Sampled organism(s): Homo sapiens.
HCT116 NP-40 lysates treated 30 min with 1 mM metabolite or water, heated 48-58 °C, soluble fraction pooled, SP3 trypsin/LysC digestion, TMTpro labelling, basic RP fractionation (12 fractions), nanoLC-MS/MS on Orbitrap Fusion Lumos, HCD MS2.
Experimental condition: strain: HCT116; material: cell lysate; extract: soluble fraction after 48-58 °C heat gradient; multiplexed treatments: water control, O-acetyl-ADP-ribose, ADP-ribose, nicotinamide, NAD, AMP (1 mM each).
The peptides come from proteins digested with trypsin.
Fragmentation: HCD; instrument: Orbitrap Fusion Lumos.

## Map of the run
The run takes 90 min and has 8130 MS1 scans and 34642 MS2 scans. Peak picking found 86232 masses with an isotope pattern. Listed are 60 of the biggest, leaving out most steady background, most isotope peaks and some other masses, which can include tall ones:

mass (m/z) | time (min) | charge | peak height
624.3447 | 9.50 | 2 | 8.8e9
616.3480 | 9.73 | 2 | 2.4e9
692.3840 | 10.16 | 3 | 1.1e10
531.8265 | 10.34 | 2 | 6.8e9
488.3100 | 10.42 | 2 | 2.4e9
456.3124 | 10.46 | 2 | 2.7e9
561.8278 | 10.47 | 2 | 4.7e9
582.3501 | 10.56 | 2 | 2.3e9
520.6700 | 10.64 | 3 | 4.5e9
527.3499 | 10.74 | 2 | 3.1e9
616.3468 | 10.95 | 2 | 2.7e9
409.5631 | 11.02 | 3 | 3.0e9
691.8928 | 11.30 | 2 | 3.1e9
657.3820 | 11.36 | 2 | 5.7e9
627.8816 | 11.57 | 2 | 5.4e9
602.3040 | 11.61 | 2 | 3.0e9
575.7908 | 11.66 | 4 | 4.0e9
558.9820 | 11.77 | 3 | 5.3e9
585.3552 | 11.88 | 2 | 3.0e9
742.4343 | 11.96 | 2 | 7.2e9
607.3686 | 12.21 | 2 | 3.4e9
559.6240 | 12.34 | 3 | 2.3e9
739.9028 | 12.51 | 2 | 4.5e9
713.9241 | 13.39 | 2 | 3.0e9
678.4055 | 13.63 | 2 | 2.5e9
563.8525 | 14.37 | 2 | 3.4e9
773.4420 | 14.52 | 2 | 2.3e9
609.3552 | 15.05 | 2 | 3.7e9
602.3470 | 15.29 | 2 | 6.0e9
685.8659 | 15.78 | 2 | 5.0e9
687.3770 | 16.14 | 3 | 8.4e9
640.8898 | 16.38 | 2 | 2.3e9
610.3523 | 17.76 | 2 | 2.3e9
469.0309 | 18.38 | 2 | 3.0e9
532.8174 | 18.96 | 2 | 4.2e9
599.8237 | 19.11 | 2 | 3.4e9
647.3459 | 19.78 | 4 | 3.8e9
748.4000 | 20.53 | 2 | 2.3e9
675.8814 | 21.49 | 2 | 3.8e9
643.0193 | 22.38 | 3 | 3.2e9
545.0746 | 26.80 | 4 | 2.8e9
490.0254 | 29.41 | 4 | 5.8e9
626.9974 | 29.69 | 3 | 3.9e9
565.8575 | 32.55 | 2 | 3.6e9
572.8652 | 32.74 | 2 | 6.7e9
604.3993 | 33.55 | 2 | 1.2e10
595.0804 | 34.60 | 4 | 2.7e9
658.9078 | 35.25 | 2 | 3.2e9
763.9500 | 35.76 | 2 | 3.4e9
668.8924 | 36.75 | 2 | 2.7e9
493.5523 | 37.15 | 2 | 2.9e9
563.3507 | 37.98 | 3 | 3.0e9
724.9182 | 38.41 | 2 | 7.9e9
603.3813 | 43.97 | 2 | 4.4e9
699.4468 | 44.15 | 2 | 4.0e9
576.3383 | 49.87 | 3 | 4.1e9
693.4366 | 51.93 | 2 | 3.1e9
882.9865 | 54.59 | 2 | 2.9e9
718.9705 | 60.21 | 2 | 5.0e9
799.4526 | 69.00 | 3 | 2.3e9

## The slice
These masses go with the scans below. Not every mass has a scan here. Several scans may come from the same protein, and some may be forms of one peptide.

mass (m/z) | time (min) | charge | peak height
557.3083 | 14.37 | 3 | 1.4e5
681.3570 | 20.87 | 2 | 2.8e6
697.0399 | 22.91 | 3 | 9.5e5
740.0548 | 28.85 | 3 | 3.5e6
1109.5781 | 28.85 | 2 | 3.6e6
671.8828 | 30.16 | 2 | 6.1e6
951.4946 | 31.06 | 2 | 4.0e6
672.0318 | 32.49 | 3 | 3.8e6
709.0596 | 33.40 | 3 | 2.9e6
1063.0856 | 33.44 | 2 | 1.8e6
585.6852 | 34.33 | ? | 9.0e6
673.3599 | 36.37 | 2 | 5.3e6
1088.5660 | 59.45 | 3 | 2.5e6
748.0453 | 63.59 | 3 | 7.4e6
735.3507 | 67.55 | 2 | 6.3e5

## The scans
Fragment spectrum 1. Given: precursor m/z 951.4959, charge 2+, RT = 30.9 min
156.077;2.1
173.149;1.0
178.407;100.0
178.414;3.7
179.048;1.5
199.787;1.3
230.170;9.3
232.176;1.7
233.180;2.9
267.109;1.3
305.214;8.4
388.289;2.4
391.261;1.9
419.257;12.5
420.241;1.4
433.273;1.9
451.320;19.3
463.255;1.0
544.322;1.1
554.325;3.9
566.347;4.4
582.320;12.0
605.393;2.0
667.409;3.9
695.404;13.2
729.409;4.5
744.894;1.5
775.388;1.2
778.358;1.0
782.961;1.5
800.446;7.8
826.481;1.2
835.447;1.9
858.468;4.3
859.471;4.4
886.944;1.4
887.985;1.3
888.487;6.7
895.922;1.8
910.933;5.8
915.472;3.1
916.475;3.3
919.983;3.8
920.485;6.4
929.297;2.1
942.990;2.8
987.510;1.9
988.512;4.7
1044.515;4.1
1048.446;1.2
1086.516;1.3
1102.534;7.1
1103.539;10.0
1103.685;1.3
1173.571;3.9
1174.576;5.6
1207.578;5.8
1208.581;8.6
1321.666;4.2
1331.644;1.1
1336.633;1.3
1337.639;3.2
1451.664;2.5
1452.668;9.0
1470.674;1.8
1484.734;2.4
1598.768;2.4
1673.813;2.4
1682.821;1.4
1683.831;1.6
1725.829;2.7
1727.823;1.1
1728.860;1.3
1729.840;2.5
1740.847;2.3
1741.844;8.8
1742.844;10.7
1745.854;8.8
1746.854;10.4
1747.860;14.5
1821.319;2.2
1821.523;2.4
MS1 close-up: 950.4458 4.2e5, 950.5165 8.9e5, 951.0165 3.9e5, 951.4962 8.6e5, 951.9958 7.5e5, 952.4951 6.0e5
Interpretation: [+304.2071]-NYIYEDAYDK[+304.2071]
Match confidence: 0.99
Other possibilities: none
Annotation: 451.320 -> y1 | 695.404 -> b3 | 419.257 -> b1 | 582.320 -> b2 | 1208.581 -> y7 isotope | 305.214 -> cleaved tag | 800.446 -> y4 | 1102.534 -> b6 | 1207.578 -> y7 | 1174.576 -> b7 isotope | 729.409 -> y3 | 566.347 -> y2 | 859.471 -> b4 isotope | 858.468 -> b4 | 1044.515 -> y6 | 667.409 -> a3 | 554.325 -> a2 | 1173.571 -> b7 | 916.475 -> y5 isotope | 915.472 -> y5 | 1451.664 -> b9 | 987.510 -> b5 | 391.261 -> a1 | 1336.633 -> b8

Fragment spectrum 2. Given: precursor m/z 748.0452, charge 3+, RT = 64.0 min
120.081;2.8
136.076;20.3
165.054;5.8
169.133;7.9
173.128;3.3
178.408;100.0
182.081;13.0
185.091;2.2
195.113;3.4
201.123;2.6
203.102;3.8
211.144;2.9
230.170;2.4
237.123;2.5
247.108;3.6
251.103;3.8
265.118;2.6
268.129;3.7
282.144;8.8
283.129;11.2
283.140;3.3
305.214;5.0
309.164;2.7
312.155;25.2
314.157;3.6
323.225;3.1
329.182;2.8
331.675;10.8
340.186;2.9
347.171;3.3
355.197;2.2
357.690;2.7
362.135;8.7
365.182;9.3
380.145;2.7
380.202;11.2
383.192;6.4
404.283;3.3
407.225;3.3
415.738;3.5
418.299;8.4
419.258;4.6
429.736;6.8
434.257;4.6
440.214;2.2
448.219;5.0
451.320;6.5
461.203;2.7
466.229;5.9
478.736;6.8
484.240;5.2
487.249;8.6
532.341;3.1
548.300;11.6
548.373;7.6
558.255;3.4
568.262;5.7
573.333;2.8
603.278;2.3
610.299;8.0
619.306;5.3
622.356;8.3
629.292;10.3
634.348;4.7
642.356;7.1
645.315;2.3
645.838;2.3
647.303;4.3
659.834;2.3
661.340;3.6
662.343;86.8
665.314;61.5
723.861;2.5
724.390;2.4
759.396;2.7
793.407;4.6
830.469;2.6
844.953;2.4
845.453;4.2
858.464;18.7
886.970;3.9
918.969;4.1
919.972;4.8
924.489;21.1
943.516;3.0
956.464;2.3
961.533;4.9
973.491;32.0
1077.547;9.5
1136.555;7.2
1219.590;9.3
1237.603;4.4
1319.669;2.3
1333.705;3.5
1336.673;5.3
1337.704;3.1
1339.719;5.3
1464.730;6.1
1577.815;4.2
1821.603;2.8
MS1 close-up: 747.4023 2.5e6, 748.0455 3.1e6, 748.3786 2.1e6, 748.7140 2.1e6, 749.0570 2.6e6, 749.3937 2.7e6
Interpretation: [+304.2071]-NENPVDYTVQIPPSTTY
Match confidence: 0.99
Other possibilities: none
Annotation: 662.343 -> b3 | 665.314 -> y6 | 973.491 -> b6 | 312.155 -> int. PVD | 136.076 -> immonium Y | 858.464 -> b5 | 182.081 -> y1 | 548.300 -> b2 | 283.129 -> y2 | 1219.590 -> b8-H2O | 282.144 -> int. PPS | 362.135 -> int. DYT-H2O | 1136.555 -> b7 | 383.192 -> int. PPST | 1464.730 -> b10 | 568.262 -> y5 | 1336.673 -> b9 | 484.240 -> int. PPSTT | 305.214 -> cleaved tag | 634.348 -> a3 | 419.258 -> b1 | 1237.603 -> b8 | 647.303 -> y6-H2O | 1577.815 -> b11 | 329.182 -> int. TVQ | 380.145 -> int. DYT | 759.396 -> b4 | 830.469 -> a5 | 265.118 -> y2-H2O | 645.315 -> b3-NH3 | 956.464 -> b6-NH3 | 440.214 -> int. ENPV

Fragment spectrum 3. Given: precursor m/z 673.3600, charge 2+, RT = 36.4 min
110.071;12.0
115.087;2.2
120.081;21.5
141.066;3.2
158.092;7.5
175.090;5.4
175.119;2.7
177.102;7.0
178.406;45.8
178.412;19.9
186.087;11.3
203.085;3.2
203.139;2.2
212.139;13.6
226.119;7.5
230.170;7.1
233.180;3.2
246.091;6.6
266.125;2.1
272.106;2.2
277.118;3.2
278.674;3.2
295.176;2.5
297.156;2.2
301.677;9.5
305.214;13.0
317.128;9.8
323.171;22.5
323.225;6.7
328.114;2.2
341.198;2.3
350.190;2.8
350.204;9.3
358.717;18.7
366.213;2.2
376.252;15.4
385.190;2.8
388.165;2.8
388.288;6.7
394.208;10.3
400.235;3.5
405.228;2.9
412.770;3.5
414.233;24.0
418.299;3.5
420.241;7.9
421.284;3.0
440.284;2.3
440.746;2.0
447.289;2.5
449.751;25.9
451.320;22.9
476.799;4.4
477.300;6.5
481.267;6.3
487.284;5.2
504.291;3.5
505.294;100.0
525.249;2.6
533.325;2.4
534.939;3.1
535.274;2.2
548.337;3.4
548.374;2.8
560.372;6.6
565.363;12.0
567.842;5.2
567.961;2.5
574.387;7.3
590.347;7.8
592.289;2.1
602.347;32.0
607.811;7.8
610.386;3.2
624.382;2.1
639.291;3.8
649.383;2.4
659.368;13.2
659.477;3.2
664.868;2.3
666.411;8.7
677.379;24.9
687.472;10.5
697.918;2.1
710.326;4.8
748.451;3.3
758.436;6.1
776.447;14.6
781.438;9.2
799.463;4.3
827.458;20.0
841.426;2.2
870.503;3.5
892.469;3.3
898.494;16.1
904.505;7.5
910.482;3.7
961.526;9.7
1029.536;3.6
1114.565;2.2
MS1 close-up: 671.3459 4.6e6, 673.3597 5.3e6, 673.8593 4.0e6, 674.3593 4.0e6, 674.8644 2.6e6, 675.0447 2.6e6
Interpretation: [+304.2071]-AEPPQAMNAL
Match confidence: 0.99
Other possibilities: none
Annotation: 505.294 -> b2 | 602.347 -> b3 | 323.171 -> int. PPQ | 827.458 -> b5 | 898.494 -> b6 | 376.252 -> b1 | 305.214 -> cleaved tag | 394.208 -> int. PPQA | 317.128 -> int. AMN | 477.300 -> a2 | 487.284 -> b2-H2O | 799.463 -> a5 | 639.291 -> int. PPQAMN | 1029.536 -> b7 | 870.503 -> a6 | 388.165 -> int. AMNA | 525.249 -> int. PPQAM | 297.156 -> int. PQA | 203.139 -> y2 | 841.426 -> y8

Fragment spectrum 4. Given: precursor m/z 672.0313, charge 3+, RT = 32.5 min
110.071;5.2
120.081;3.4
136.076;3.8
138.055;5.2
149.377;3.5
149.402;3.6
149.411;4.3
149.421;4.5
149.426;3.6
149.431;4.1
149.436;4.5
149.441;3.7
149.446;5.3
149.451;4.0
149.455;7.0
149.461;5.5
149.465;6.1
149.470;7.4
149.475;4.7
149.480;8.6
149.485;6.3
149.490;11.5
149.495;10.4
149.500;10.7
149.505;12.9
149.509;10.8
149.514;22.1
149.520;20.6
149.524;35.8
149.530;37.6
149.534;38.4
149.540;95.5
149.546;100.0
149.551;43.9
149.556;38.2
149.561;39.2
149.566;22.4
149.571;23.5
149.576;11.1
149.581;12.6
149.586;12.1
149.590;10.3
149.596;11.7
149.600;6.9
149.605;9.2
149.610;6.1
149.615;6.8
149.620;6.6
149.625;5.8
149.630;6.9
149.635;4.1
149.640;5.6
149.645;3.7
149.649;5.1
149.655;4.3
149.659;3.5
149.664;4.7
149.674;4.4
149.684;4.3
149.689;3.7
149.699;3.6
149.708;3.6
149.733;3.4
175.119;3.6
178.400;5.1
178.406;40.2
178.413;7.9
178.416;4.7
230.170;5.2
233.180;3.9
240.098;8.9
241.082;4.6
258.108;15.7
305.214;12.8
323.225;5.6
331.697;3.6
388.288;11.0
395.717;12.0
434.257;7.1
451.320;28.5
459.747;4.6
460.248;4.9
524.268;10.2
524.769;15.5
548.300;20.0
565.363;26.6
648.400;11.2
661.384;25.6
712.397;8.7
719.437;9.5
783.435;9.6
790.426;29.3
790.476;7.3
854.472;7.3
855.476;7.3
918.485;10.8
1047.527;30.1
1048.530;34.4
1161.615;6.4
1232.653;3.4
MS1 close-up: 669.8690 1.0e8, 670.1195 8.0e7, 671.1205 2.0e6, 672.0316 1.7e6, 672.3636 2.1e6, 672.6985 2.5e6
Interpretation: [+304.2071]-ENLEQEIAAM[+15.9949]NK[+304.2071]
Match confidence: 0.99
Other possibilities: none
Annotation: 1048.530 -> b6 isotope | 1047.527 -> b6 | 790.426 -> b4 | 451.320 -> y1 | 565.363 -> y2 | 661.384 -> b3 | 548.300 -> b2 | 305.214 -> cleaved tag | 648.400 -> y3-CH4SO | 918.485 -> b5 | 783.435 -> y4 | 719.437 -> y4-CH4SO | 712.397 -> y3 | 790.476 -> y5-CH4SO | 855.476 -> y5 isotope | 854.472 -> y5 | 434.257 -> b1

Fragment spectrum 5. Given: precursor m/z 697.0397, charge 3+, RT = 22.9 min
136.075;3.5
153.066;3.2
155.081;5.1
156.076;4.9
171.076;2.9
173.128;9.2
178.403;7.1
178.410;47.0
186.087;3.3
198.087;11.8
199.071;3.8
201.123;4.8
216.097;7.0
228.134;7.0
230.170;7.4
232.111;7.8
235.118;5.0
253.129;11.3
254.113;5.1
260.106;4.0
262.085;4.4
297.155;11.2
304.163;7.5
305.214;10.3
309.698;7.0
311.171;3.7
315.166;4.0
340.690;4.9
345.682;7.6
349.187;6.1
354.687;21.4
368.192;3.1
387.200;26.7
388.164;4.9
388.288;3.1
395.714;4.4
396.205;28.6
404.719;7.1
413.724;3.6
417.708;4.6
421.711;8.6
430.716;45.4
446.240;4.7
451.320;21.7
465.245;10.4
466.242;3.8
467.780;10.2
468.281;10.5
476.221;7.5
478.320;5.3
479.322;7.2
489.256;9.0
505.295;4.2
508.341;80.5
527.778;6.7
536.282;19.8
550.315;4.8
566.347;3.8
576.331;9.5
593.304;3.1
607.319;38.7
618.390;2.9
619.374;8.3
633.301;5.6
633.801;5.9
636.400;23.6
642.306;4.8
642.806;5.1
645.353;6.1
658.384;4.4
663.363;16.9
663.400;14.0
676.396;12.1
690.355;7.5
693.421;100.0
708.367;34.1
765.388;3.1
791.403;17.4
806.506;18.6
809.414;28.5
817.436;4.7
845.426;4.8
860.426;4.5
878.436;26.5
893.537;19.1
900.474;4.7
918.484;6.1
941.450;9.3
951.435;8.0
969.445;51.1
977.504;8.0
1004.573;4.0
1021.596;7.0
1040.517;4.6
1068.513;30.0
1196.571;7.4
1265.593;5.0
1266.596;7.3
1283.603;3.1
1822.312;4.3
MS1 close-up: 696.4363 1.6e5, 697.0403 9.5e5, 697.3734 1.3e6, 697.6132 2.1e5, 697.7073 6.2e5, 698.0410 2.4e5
Interpretation: [+304.2071]-C[+57.0215]AATTC[+57.0215]VQSLGQGK[+304.2071]
Match confidence: 0.99
Other possibilities: none
Annotation: 693.421 -> y4 | 508.341 -> y2 | 969.445 -> b6 | 607.319 -> b3 | 708.367 -> b4 | 1068.513 -> b7 | 809.414 -> b5 | 636.400 -> y3 | 451.320 -> y1 | 536.282 -> b2 | 893.537 -> y6 | 806.506 -> y5 | 791.403 -> b5-H2O | 676.396 -> y4-NH3 | 198.087 -> int. QS-H2O | 297.155 -> int. VQS-H2O | 465.245 -> b1 | 305.214 -> cleaved tag | 941.450 -> a6 | 173.128 -> int. SL-CO | 619.374 -> y3-NH3 | 951.435 -> b6-H2O | 232.111 -> int. C[+57.0215]V-CO | 690.355 -> b4-H2O | 1196.571 -> b8 | 1266.596 -> b9-H2O isotope | 228.134 -> int. VQ | 216.097 -> int. QS | 1021.596 -> y7 | 1265.593 -> b9-H2O | 388.164 -> int. C[+57.0215]VQ | 201.123 -> int. SL | 1040.517 -> a7 | 262.085 -> int. TC[+57.0215] | 260.106 -> int. C[+57.0215]V | 315.166 -> int. VQS | 1004.573 -> y7-NH3 | 186.087 -> int. GQ | 1283.603 -> b9 | 618.390 -> y3-H2O

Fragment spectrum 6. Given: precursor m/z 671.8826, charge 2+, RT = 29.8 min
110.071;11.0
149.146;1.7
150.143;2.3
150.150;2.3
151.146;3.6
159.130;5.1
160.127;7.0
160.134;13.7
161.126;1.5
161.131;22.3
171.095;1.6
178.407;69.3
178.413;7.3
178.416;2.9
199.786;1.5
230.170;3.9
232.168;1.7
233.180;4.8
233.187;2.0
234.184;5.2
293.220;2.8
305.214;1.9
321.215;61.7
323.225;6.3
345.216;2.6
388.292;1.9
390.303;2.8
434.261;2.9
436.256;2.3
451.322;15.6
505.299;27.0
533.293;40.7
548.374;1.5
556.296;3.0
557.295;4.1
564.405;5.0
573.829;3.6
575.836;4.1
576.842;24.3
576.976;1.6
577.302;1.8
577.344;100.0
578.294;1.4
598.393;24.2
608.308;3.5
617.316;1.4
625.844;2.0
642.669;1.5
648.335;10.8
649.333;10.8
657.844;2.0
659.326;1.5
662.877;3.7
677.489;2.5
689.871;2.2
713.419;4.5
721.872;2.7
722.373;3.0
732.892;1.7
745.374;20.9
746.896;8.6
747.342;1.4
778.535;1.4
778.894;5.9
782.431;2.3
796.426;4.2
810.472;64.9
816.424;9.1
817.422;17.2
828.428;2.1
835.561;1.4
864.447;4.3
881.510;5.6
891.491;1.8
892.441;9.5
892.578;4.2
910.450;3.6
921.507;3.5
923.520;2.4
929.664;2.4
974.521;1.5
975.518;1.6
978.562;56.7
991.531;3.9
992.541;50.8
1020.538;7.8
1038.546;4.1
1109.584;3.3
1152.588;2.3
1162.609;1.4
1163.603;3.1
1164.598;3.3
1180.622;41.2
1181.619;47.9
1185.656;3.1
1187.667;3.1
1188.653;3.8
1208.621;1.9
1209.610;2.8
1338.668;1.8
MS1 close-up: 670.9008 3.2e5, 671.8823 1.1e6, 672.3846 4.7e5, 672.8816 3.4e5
Interpretation: unknown

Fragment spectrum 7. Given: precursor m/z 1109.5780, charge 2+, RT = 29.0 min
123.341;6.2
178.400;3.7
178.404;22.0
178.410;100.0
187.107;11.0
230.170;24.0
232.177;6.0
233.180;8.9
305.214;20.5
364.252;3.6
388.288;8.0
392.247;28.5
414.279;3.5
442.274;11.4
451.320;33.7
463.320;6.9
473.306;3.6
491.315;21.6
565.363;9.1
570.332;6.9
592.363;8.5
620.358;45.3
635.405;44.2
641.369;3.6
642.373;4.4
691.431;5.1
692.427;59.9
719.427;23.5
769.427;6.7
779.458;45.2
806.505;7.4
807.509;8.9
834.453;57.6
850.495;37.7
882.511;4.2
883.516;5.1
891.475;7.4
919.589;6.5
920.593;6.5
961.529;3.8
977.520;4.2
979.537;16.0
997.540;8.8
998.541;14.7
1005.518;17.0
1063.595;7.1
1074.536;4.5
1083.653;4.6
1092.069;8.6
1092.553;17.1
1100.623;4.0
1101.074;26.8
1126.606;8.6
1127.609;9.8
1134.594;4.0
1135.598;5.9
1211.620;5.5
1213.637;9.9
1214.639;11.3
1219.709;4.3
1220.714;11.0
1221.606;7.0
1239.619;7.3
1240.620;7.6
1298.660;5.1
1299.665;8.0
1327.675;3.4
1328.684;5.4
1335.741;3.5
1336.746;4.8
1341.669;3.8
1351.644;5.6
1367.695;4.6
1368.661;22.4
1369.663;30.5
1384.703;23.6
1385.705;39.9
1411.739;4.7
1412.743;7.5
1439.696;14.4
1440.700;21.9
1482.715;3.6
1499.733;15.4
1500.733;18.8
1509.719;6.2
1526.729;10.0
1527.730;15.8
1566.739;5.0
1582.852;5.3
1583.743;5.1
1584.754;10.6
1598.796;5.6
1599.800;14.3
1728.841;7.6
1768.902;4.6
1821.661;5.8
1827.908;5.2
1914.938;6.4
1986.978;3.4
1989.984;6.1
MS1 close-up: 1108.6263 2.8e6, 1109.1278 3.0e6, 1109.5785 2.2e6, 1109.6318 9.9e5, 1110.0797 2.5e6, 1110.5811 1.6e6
Interpretation: [+304.2071]-SVEVDGNSFEASGPSK[+304.2071]
Match confidence: 0.99
Other possibilities: none
Annotation: 692.427 -> y4 | 834.453 -> b5 | 620.358 -> b3 | 779.458 -> y5 | 635.405 -> y3 | 850.495 -> y6 | 451.320 -> y1 | 1369.663 -> b10 isotope | 392.247 -> b1 | 1101.074 -> precursor-NH3++ | 1384.703 -> y11 | 719.427 -> b4 | 1368.661 -> b10 | 1440.700 -> b11 isotope | 491.315 -> b2 | 305.214 -> cleaved tag | 1500.733 -> y12 isotope | 1092.553 -> b8 | 1005.518 -> b7 | 979.537 -> y7 | 1527.730 -> b12 isotope | 1499.733 -> y12 | 1439.696 -> b11 | 1214.639 -> y9 isotope | 1526.729 -> b12 | 1213.637 -> y9 | 1127.609 -> y8 isotope | 1126.606 -> y8 | 592.363 -> a3 | 1240.620 -> b9 isotope | 891.475 -> b6 | 1239.619 -> b9 | 1221.606 -> b9-H2O | 463.320 -> a2 | 1351.644 -> b10-NH3 | 1598.796 -> y13 | 1211.620 -> a9 | 1328.684 -> y10 isotope | 1583.743 -> b13 | 691.431 -> a4 | 1074.536 -> b8-H2O | 977.520 -> a7 | 961.529 -> y7-H2O | 473.306 -> b2-H2O | 364.252 -> a1 | 1482.715 -> y12-NH3 | 1327.675 -> y10

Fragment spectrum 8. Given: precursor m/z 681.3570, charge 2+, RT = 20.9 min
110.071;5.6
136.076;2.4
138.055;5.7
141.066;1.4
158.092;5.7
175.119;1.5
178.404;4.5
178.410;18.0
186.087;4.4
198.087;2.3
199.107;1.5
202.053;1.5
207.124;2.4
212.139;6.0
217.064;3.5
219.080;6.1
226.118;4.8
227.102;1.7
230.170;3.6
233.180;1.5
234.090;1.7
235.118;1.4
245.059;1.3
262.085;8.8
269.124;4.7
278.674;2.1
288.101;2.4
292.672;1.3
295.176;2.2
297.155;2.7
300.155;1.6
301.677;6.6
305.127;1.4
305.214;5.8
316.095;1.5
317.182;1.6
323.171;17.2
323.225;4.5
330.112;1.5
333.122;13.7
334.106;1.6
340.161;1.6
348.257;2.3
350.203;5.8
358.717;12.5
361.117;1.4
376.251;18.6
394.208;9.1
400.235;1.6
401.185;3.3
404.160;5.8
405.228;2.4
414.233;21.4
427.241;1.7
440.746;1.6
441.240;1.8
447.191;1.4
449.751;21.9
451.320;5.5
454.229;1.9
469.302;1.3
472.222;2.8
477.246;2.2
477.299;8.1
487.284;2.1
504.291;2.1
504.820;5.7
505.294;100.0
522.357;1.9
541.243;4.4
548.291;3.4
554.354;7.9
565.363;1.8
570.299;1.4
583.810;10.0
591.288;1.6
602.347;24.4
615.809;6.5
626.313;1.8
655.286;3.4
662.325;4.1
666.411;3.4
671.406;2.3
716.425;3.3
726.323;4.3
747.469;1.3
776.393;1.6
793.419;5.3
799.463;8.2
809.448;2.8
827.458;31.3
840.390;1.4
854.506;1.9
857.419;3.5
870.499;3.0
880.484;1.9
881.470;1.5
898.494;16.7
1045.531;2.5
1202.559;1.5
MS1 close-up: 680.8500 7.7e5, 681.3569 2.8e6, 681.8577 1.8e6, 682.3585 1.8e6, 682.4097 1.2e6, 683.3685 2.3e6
Relative to scan 3, the neutral mass is about 15.99 Da heavier. Recurring here: that scan's b1, b2, b3, b5 and b6. Shifted by that mass: that scan's b7 to 1045.531, y8 to 857.419.
Interpretation: [+304.2071]-AEPPQAM[+15.9949]NAL
Match confidence: 0.99
Other possibilities: none
Annotation: 505.294 -> b2 | 827.458 -> b5 | 602.347 -> b3 | 376.251 -> b1 | 323.171 -> int. PPQ | 898.494 -> b6 | 333.122 -> int. AM[+15.9949]N | 394.208 -> int. PPQA | 799.463 -> a5 | 477.299 -> a2 | 305.214 -> cleaved tag | 404.160 -> int. AM[+15.9949]NA | 793.419 -> y8-CH4SO | 541.243 -> int. PPQAM[+15.9949] | 857.419 -> y8 | 655.286 -> int. PPQAM[+15.9949]N | 870.499 -> a6 | 809.448 -> b5-H2O | 297.155 -> int. PQA | 1045.531 -> b7 | 348.257 -> a1 | 487.284 -> b2-H2O | 880.484 -> b6-H2O | 317.182 -> y3 | 300.155 -> y3-NH3 | 881.470 -> b6-NH3 | 447.191 -> y4-NH3 | 840.390 -> y8-NH3

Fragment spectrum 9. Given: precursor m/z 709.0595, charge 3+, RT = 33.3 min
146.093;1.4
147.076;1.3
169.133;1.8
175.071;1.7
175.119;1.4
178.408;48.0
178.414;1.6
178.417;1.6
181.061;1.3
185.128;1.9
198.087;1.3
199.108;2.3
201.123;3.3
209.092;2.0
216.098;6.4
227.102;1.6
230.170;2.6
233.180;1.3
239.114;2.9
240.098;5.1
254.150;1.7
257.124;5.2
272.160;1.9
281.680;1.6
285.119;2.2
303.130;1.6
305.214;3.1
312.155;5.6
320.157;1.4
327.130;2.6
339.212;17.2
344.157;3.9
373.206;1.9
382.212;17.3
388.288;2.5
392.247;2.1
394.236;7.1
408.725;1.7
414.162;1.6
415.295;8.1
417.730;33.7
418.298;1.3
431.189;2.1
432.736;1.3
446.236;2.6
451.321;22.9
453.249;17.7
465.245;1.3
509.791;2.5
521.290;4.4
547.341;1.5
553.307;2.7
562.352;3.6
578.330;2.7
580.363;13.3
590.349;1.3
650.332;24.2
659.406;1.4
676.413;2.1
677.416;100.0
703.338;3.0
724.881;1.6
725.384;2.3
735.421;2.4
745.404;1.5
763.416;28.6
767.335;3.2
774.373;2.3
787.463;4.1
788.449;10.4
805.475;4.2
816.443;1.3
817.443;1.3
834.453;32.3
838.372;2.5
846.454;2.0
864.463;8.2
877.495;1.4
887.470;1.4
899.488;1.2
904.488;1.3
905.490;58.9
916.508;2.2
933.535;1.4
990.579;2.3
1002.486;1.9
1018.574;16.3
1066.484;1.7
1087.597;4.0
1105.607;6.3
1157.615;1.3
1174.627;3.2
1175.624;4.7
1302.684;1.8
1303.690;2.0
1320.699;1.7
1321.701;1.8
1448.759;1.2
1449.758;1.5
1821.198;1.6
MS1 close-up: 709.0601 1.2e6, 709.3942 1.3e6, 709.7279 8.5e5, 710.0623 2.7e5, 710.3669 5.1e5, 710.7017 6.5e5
Interpretation: [+304.2071]-SEELAALSSQQPEK[+304.2071]
Match confidence: 0.99
Other possibilities: none
Annotation: 677.416 -> y3 | 905.490 -> b6 | 834.453 -> b5 | 763.416 -> b4 | 650.332 -> b3 | 451.321 -> y1 | 339.212 -> y3++ | 1018.574 -> b7 | 580.363 -> y2 | 788.449 -> y4-NH3 | 394.236 -> y4-H2O++ | 216.098 -> int. SQ | 1105.607 -> b8 | 257.124 -> int. QQ | 521.290 -> b2 | 805.475 -> y4 | 787.463 -> y4-H2O | 1087.597 -> b8-H2O | 344.157 -> int. SQQ | 562.352 -> y2-H2O | 201.123 -> int. LS | 1174.627 -> b9-H2O | 305.214 -> cleaved tag | 735.421 -> a4 | 199.108 -> int. PE-CO | 990.579 -> a7 | 285.119 -> int. SSQ-H2O | 916.508 -> y5-NH3 | 392.247 -> b1 | 431.189 -> int. SSQQ | 1303.690 -> b10-H2O isotope | 209.092 -> int. PE-H2O | 272.160 -> int. ALS | 185.128 -> int. LA | 1321.701 -> b10 isotope | 1302.684 -> b10-H2O | 1320.699 -> b10 | 254.150 -> int. ALS-H2O | 175.071 -> int. SS | 281.680 -> y2-H2O++ | 303.130 -> int. SSQ | 227.102 -> int. PE | 745.404 -> b4-H2O | 1449.758 -> b11 isotope | 659.406 -> y3-H2O | 933.535 -> y5 | 877.495 -> a6 | 147.076 -> int. SS-CO | 817.443 -> b5-H2O isotope | 816.443 -> b5-H2O | 198.087 -> int. SQ-H2O | 1448.759 -> b11

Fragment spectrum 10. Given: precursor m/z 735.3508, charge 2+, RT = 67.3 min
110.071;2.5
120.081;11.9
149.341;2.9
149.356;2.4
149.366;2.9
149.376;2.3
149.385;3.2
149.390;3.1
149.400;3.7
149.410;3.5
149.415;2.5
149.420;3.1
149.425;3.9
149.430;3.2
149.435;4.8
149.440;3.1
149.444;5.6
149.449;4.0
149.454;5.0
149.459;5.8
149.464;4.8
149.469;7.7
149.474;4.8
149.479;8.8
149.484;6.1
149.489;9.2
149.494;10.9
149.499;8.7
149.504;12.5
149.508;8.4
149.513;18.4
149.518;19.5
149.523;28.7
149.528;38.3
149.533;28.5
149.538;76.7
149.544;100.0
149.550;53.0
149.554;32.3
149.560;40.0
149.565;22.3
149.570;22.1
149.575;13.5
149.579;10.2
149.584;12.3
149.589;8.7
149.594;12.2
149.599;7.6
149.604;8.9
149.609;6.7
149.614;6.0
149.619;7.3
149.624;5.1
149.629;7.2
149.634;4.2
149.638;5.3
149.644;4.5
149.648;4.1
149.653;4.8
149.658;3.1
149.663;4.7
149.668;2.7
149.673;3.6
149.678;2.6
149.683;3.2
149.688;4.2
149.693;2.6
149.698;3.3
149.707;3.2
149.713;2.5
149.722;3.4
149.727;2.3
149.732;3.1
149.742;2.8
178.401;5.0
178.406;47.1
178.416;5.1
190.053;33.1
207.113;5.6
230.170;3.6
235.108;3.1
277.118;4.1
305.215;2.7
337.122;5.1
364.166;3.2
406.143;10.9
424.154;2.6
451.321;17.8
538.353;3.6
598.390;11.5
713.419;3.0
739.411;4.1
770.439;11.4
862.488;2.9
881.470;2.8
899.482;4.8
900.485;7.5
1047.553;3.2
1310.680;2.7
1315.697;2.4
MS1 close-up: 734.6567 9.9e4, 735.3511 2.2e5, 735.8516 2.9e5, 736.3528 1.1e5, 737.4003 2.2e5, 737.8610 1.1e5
Interpretation: [+42.0106]-M[+15.9949]FSFEGDFK[+304.2071]
Match confidence: 0.90
Other possibilities: none
Annotation: 190.053 -> b1 | 451.321 -> y1 | 120.081 -> immonium F | 598.390 -> y2 | 770.439 -> y4 | 406.143 -> b3-H2O | 337.122 -> b2 | 899.482 -> y5 | 713.419 -> y3 | 881.470 -> y5-H2O | 305.215 -> cleaved tag | 424.154 -> b3

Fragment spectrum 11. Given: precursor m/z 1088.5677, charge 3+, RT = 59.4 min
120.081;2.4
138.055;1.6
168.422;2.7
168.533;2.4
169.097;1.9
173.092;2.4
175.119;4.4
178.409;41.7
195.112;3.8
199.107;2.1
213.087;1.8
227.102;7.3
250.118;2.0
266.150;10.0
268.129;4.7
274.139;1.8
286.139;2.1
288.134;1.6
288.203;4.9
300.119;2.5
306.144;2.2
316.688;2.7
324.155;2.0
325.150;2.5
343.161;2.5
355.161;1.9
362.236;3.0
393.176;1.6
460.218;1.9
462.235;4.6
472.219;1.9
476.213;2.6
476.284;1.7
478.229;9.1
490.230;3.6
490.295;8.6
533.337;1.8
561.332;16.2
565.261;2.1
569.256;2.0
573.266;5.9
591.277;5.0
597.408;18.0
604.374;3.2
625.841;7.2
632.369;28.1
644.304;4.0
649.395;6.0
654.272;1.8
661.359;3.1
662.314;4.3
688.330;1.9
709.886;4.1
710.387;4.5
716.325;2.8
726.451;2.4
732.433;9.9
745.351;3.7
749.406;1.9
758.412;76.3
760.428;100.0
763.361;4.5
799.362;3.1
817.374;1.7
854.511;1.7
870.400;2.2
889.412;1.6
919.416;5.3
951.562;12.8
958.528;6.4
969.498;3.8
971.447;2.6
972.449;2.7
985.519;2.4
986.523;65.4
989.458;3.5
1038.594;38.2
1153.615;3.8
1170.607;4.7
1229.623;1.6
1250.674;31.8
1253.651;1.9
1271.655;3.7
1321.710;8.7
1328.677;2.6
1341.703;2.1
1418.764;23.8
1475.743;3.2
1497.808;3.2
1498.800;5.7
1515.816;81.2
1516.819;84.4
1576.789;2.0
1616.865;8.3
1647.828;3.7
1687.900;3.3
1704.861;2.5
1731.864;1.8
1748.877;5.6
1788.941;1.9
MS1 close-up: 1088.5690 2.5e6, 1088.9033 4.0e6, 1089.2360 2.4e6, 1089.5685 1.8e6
Interpretation: [+304.2071]-GQAAQPEPSTGFTATPPAPDSPQEPLVLR
Match confidence: 0.99
Other possibilities: none
Annotation: 760.428 -> b5 | 1516.819 -> y14 isotope | 1515.816 -> y14 | 758.412 -> y14++ | 986.523 -> b7 | 1038.594 -> y9 | 1250.674 -> y11 | 632.369 -> b4 | 1418.764 -> y13 | 597.408 -> y5 | 561.332 -> b3 | 951.562 -> y8 | 266.150 -> int. PPA | 732.433 -> a5 | 478.229 -> int. PPAPD | 1321.710 -> y12 | 490.295 -> b2 | 1616.865 -> y15 | 227.102 -> int. PE | 625.841 -> y11++ | 958.528 -> a7 | 1498.800 -> y14-NH3 | 1748.877 -> b15 | 591.277 -> int. PSTGFT | 288.203 -> y2 | 268.129 -> int. PST-H2O | 1170.607 -> b9 | 710.387 -> y13++ isotope | 175.119 -> y1 | 709.886 -> y13++ | 195.112 -> int. PP | 1153.615 -> y10 | 969.498 -> b7-NH3 | 1271.655 -> b10 | 1647.828 -> b14 | 490.230 -> int. PSTGF | 1687.900 -> y16 | 1475.743 -> b12 | 1497.808 -> y14-H2O | 604.374 -> a4 | 661.359 -> y12++ | 362.236 -> b1 | 1328.677 -> b11 | 300.119 -> int. PDS | 343.161 -> int. PSTG | 173.092 -> int. TA | 120.081 -> immonium F | 726.451 -> y6 | 306.144 -> int. TGF | 565.261 -> int. PPAPDS | 199.107 -> int. TP | 286.139 -> int. PST | 569.256 -> int. PEPSTG | 1576.789 -> b13 | 324.155 -> int. PEP | 1788.941 -> y17 | 749.406 -> y14-H2O++ | 355.161 -> int. QPE | 1253.651 -> b10-H2O | 169.097 -> int. PA | 274.139 -> int. TAT | 654.272 -> int. PDSPQE | 1731.864 -> b15-NH3 | 533.337 -> a3 | 213.087 -> int. PD | 476.284 -> y8++ | 854.511 -> y7 | 288.134 -> int. TGF-H2O | 393.176 -> int. STGF

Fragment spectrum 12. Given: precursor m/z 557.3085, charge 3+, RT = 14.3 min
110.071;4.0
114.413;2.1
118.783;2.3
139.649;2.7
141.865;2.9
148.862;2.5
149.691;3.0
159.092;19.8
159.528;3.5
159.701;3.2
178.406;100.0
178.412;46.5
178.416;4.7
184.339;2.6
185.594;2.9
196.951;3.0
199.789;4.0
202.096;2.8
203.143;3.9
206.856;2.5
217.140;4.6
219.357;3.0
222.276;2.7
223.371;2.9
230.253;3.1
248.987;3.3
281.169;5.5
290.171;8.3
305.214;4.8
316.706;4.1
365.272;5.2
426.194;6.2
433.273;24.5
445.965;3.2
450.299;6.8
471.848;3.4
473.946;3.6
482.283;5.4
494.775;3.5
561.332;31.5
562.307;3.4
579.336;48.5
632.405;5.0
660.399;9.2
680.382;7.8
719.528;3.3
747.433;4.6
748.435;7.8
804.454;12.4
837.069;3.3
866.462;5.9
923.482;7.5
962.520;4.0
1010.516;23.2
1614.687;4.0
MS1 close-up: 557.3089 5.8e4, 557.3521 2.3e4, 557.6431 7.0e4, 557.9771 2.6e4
Interpretation: [+304.2071]-QQVSGWTPAHVR
Match confidence: 0.99
Other possibilities: none
Annotation: 579.336 -> y5 | 561.332 -> b2 | 433.273 -> b1 | 1010.516 -> y9 | 159.092 -> immonium W | 804.454 -> b5 | 660.399 -> b3 | 290.171 -> y5++ | 680.382 -> y6 | 923.482 -> y8 | 866.462 -> y7 | 482.283 -> y4 | 632.405 -> a3 | 305.214 -> cleaved tag | 747.433 -> b4 | 110.071 -> immonium H | 562.307 -> y5-NH3

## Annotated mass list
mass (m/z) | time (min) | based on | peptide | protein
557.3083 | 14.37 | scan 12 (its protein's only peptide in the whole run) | [+304.2071]-QQVSGWTPAHVR | RPP38 (rests on one peptide)
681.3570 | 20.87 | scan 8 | [+304.2071]-AEPPQAM[+15.9949]NAL | ILF3
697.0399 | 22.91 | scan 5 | [+304.2071]-C[+57.0215]AATTC[+57.0215]VQSLGQGK[+304.2071] | NAB1
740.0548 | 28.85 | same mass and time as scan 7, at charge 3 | [+304.2071]-SVEVDGNSFEASGPSK[+304.2071] | ILF3
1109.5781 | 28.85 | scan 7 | [+304.2071]-SVEVDGNSFEASGPSK[+304.2071] | ILF3
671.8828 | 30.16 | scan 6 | unlabelled | -
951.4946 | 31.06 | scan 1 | [+304.2071]-NYIYEDAYDK[+304.2071] | UBE3C
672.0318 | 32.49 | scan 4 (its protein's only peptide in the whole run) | [+304.2071]-ENLEQEIAAM[+15.9949]NK[+304.2071] | MFN2 (rests on one peptide)
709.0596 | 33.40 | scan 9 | [+304.2071]-SEELAALSSQQPEK[+304.2071] | NAB1
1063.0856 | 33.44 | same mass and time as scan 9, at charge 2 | [+304.2071]-SEELAALSSQQPEK[+304.2071] | NAB1
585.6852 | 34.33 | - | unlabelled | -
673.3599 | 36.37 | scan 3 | [+304.2071]-AEPPQAMNAL | ILF3
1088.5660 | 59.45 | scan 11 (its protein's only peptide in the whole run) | [+304.2071]-GQAAQPEPSTGFTATPPAPDSPQEPLVLR | TMUB1 (rests on one peptide)
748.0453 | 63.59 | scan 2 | [+304.2071]-NENPVDYTVQIPPSTTY | ILF3
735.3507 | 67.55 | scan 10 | [+42.0106]-M[+15.9949]FSFEGDFK[+304.2071] | UBE3C

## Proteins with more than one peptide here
- Scans 1 and 10: 2 peptides of Ubiquitin-protein ligase E3C (UBE3C, Q15386). These scans cover residues 1-9 and 730-739 of its 1083 residues.
- Scans 2, 3, 7 and 8: 3 peptides of Interleukin enhancer-binding factor 3 (ILF3, Q12906). These scans cover residues 349-365, 397-406 and 435-450 of its 894 residues.
- Scans 5 and 9: 2 peptides of NGFI-A-binding protein 1 (NAB1, Q13506). These scans cover residues 130-143 and 356-369 of its 487 residues.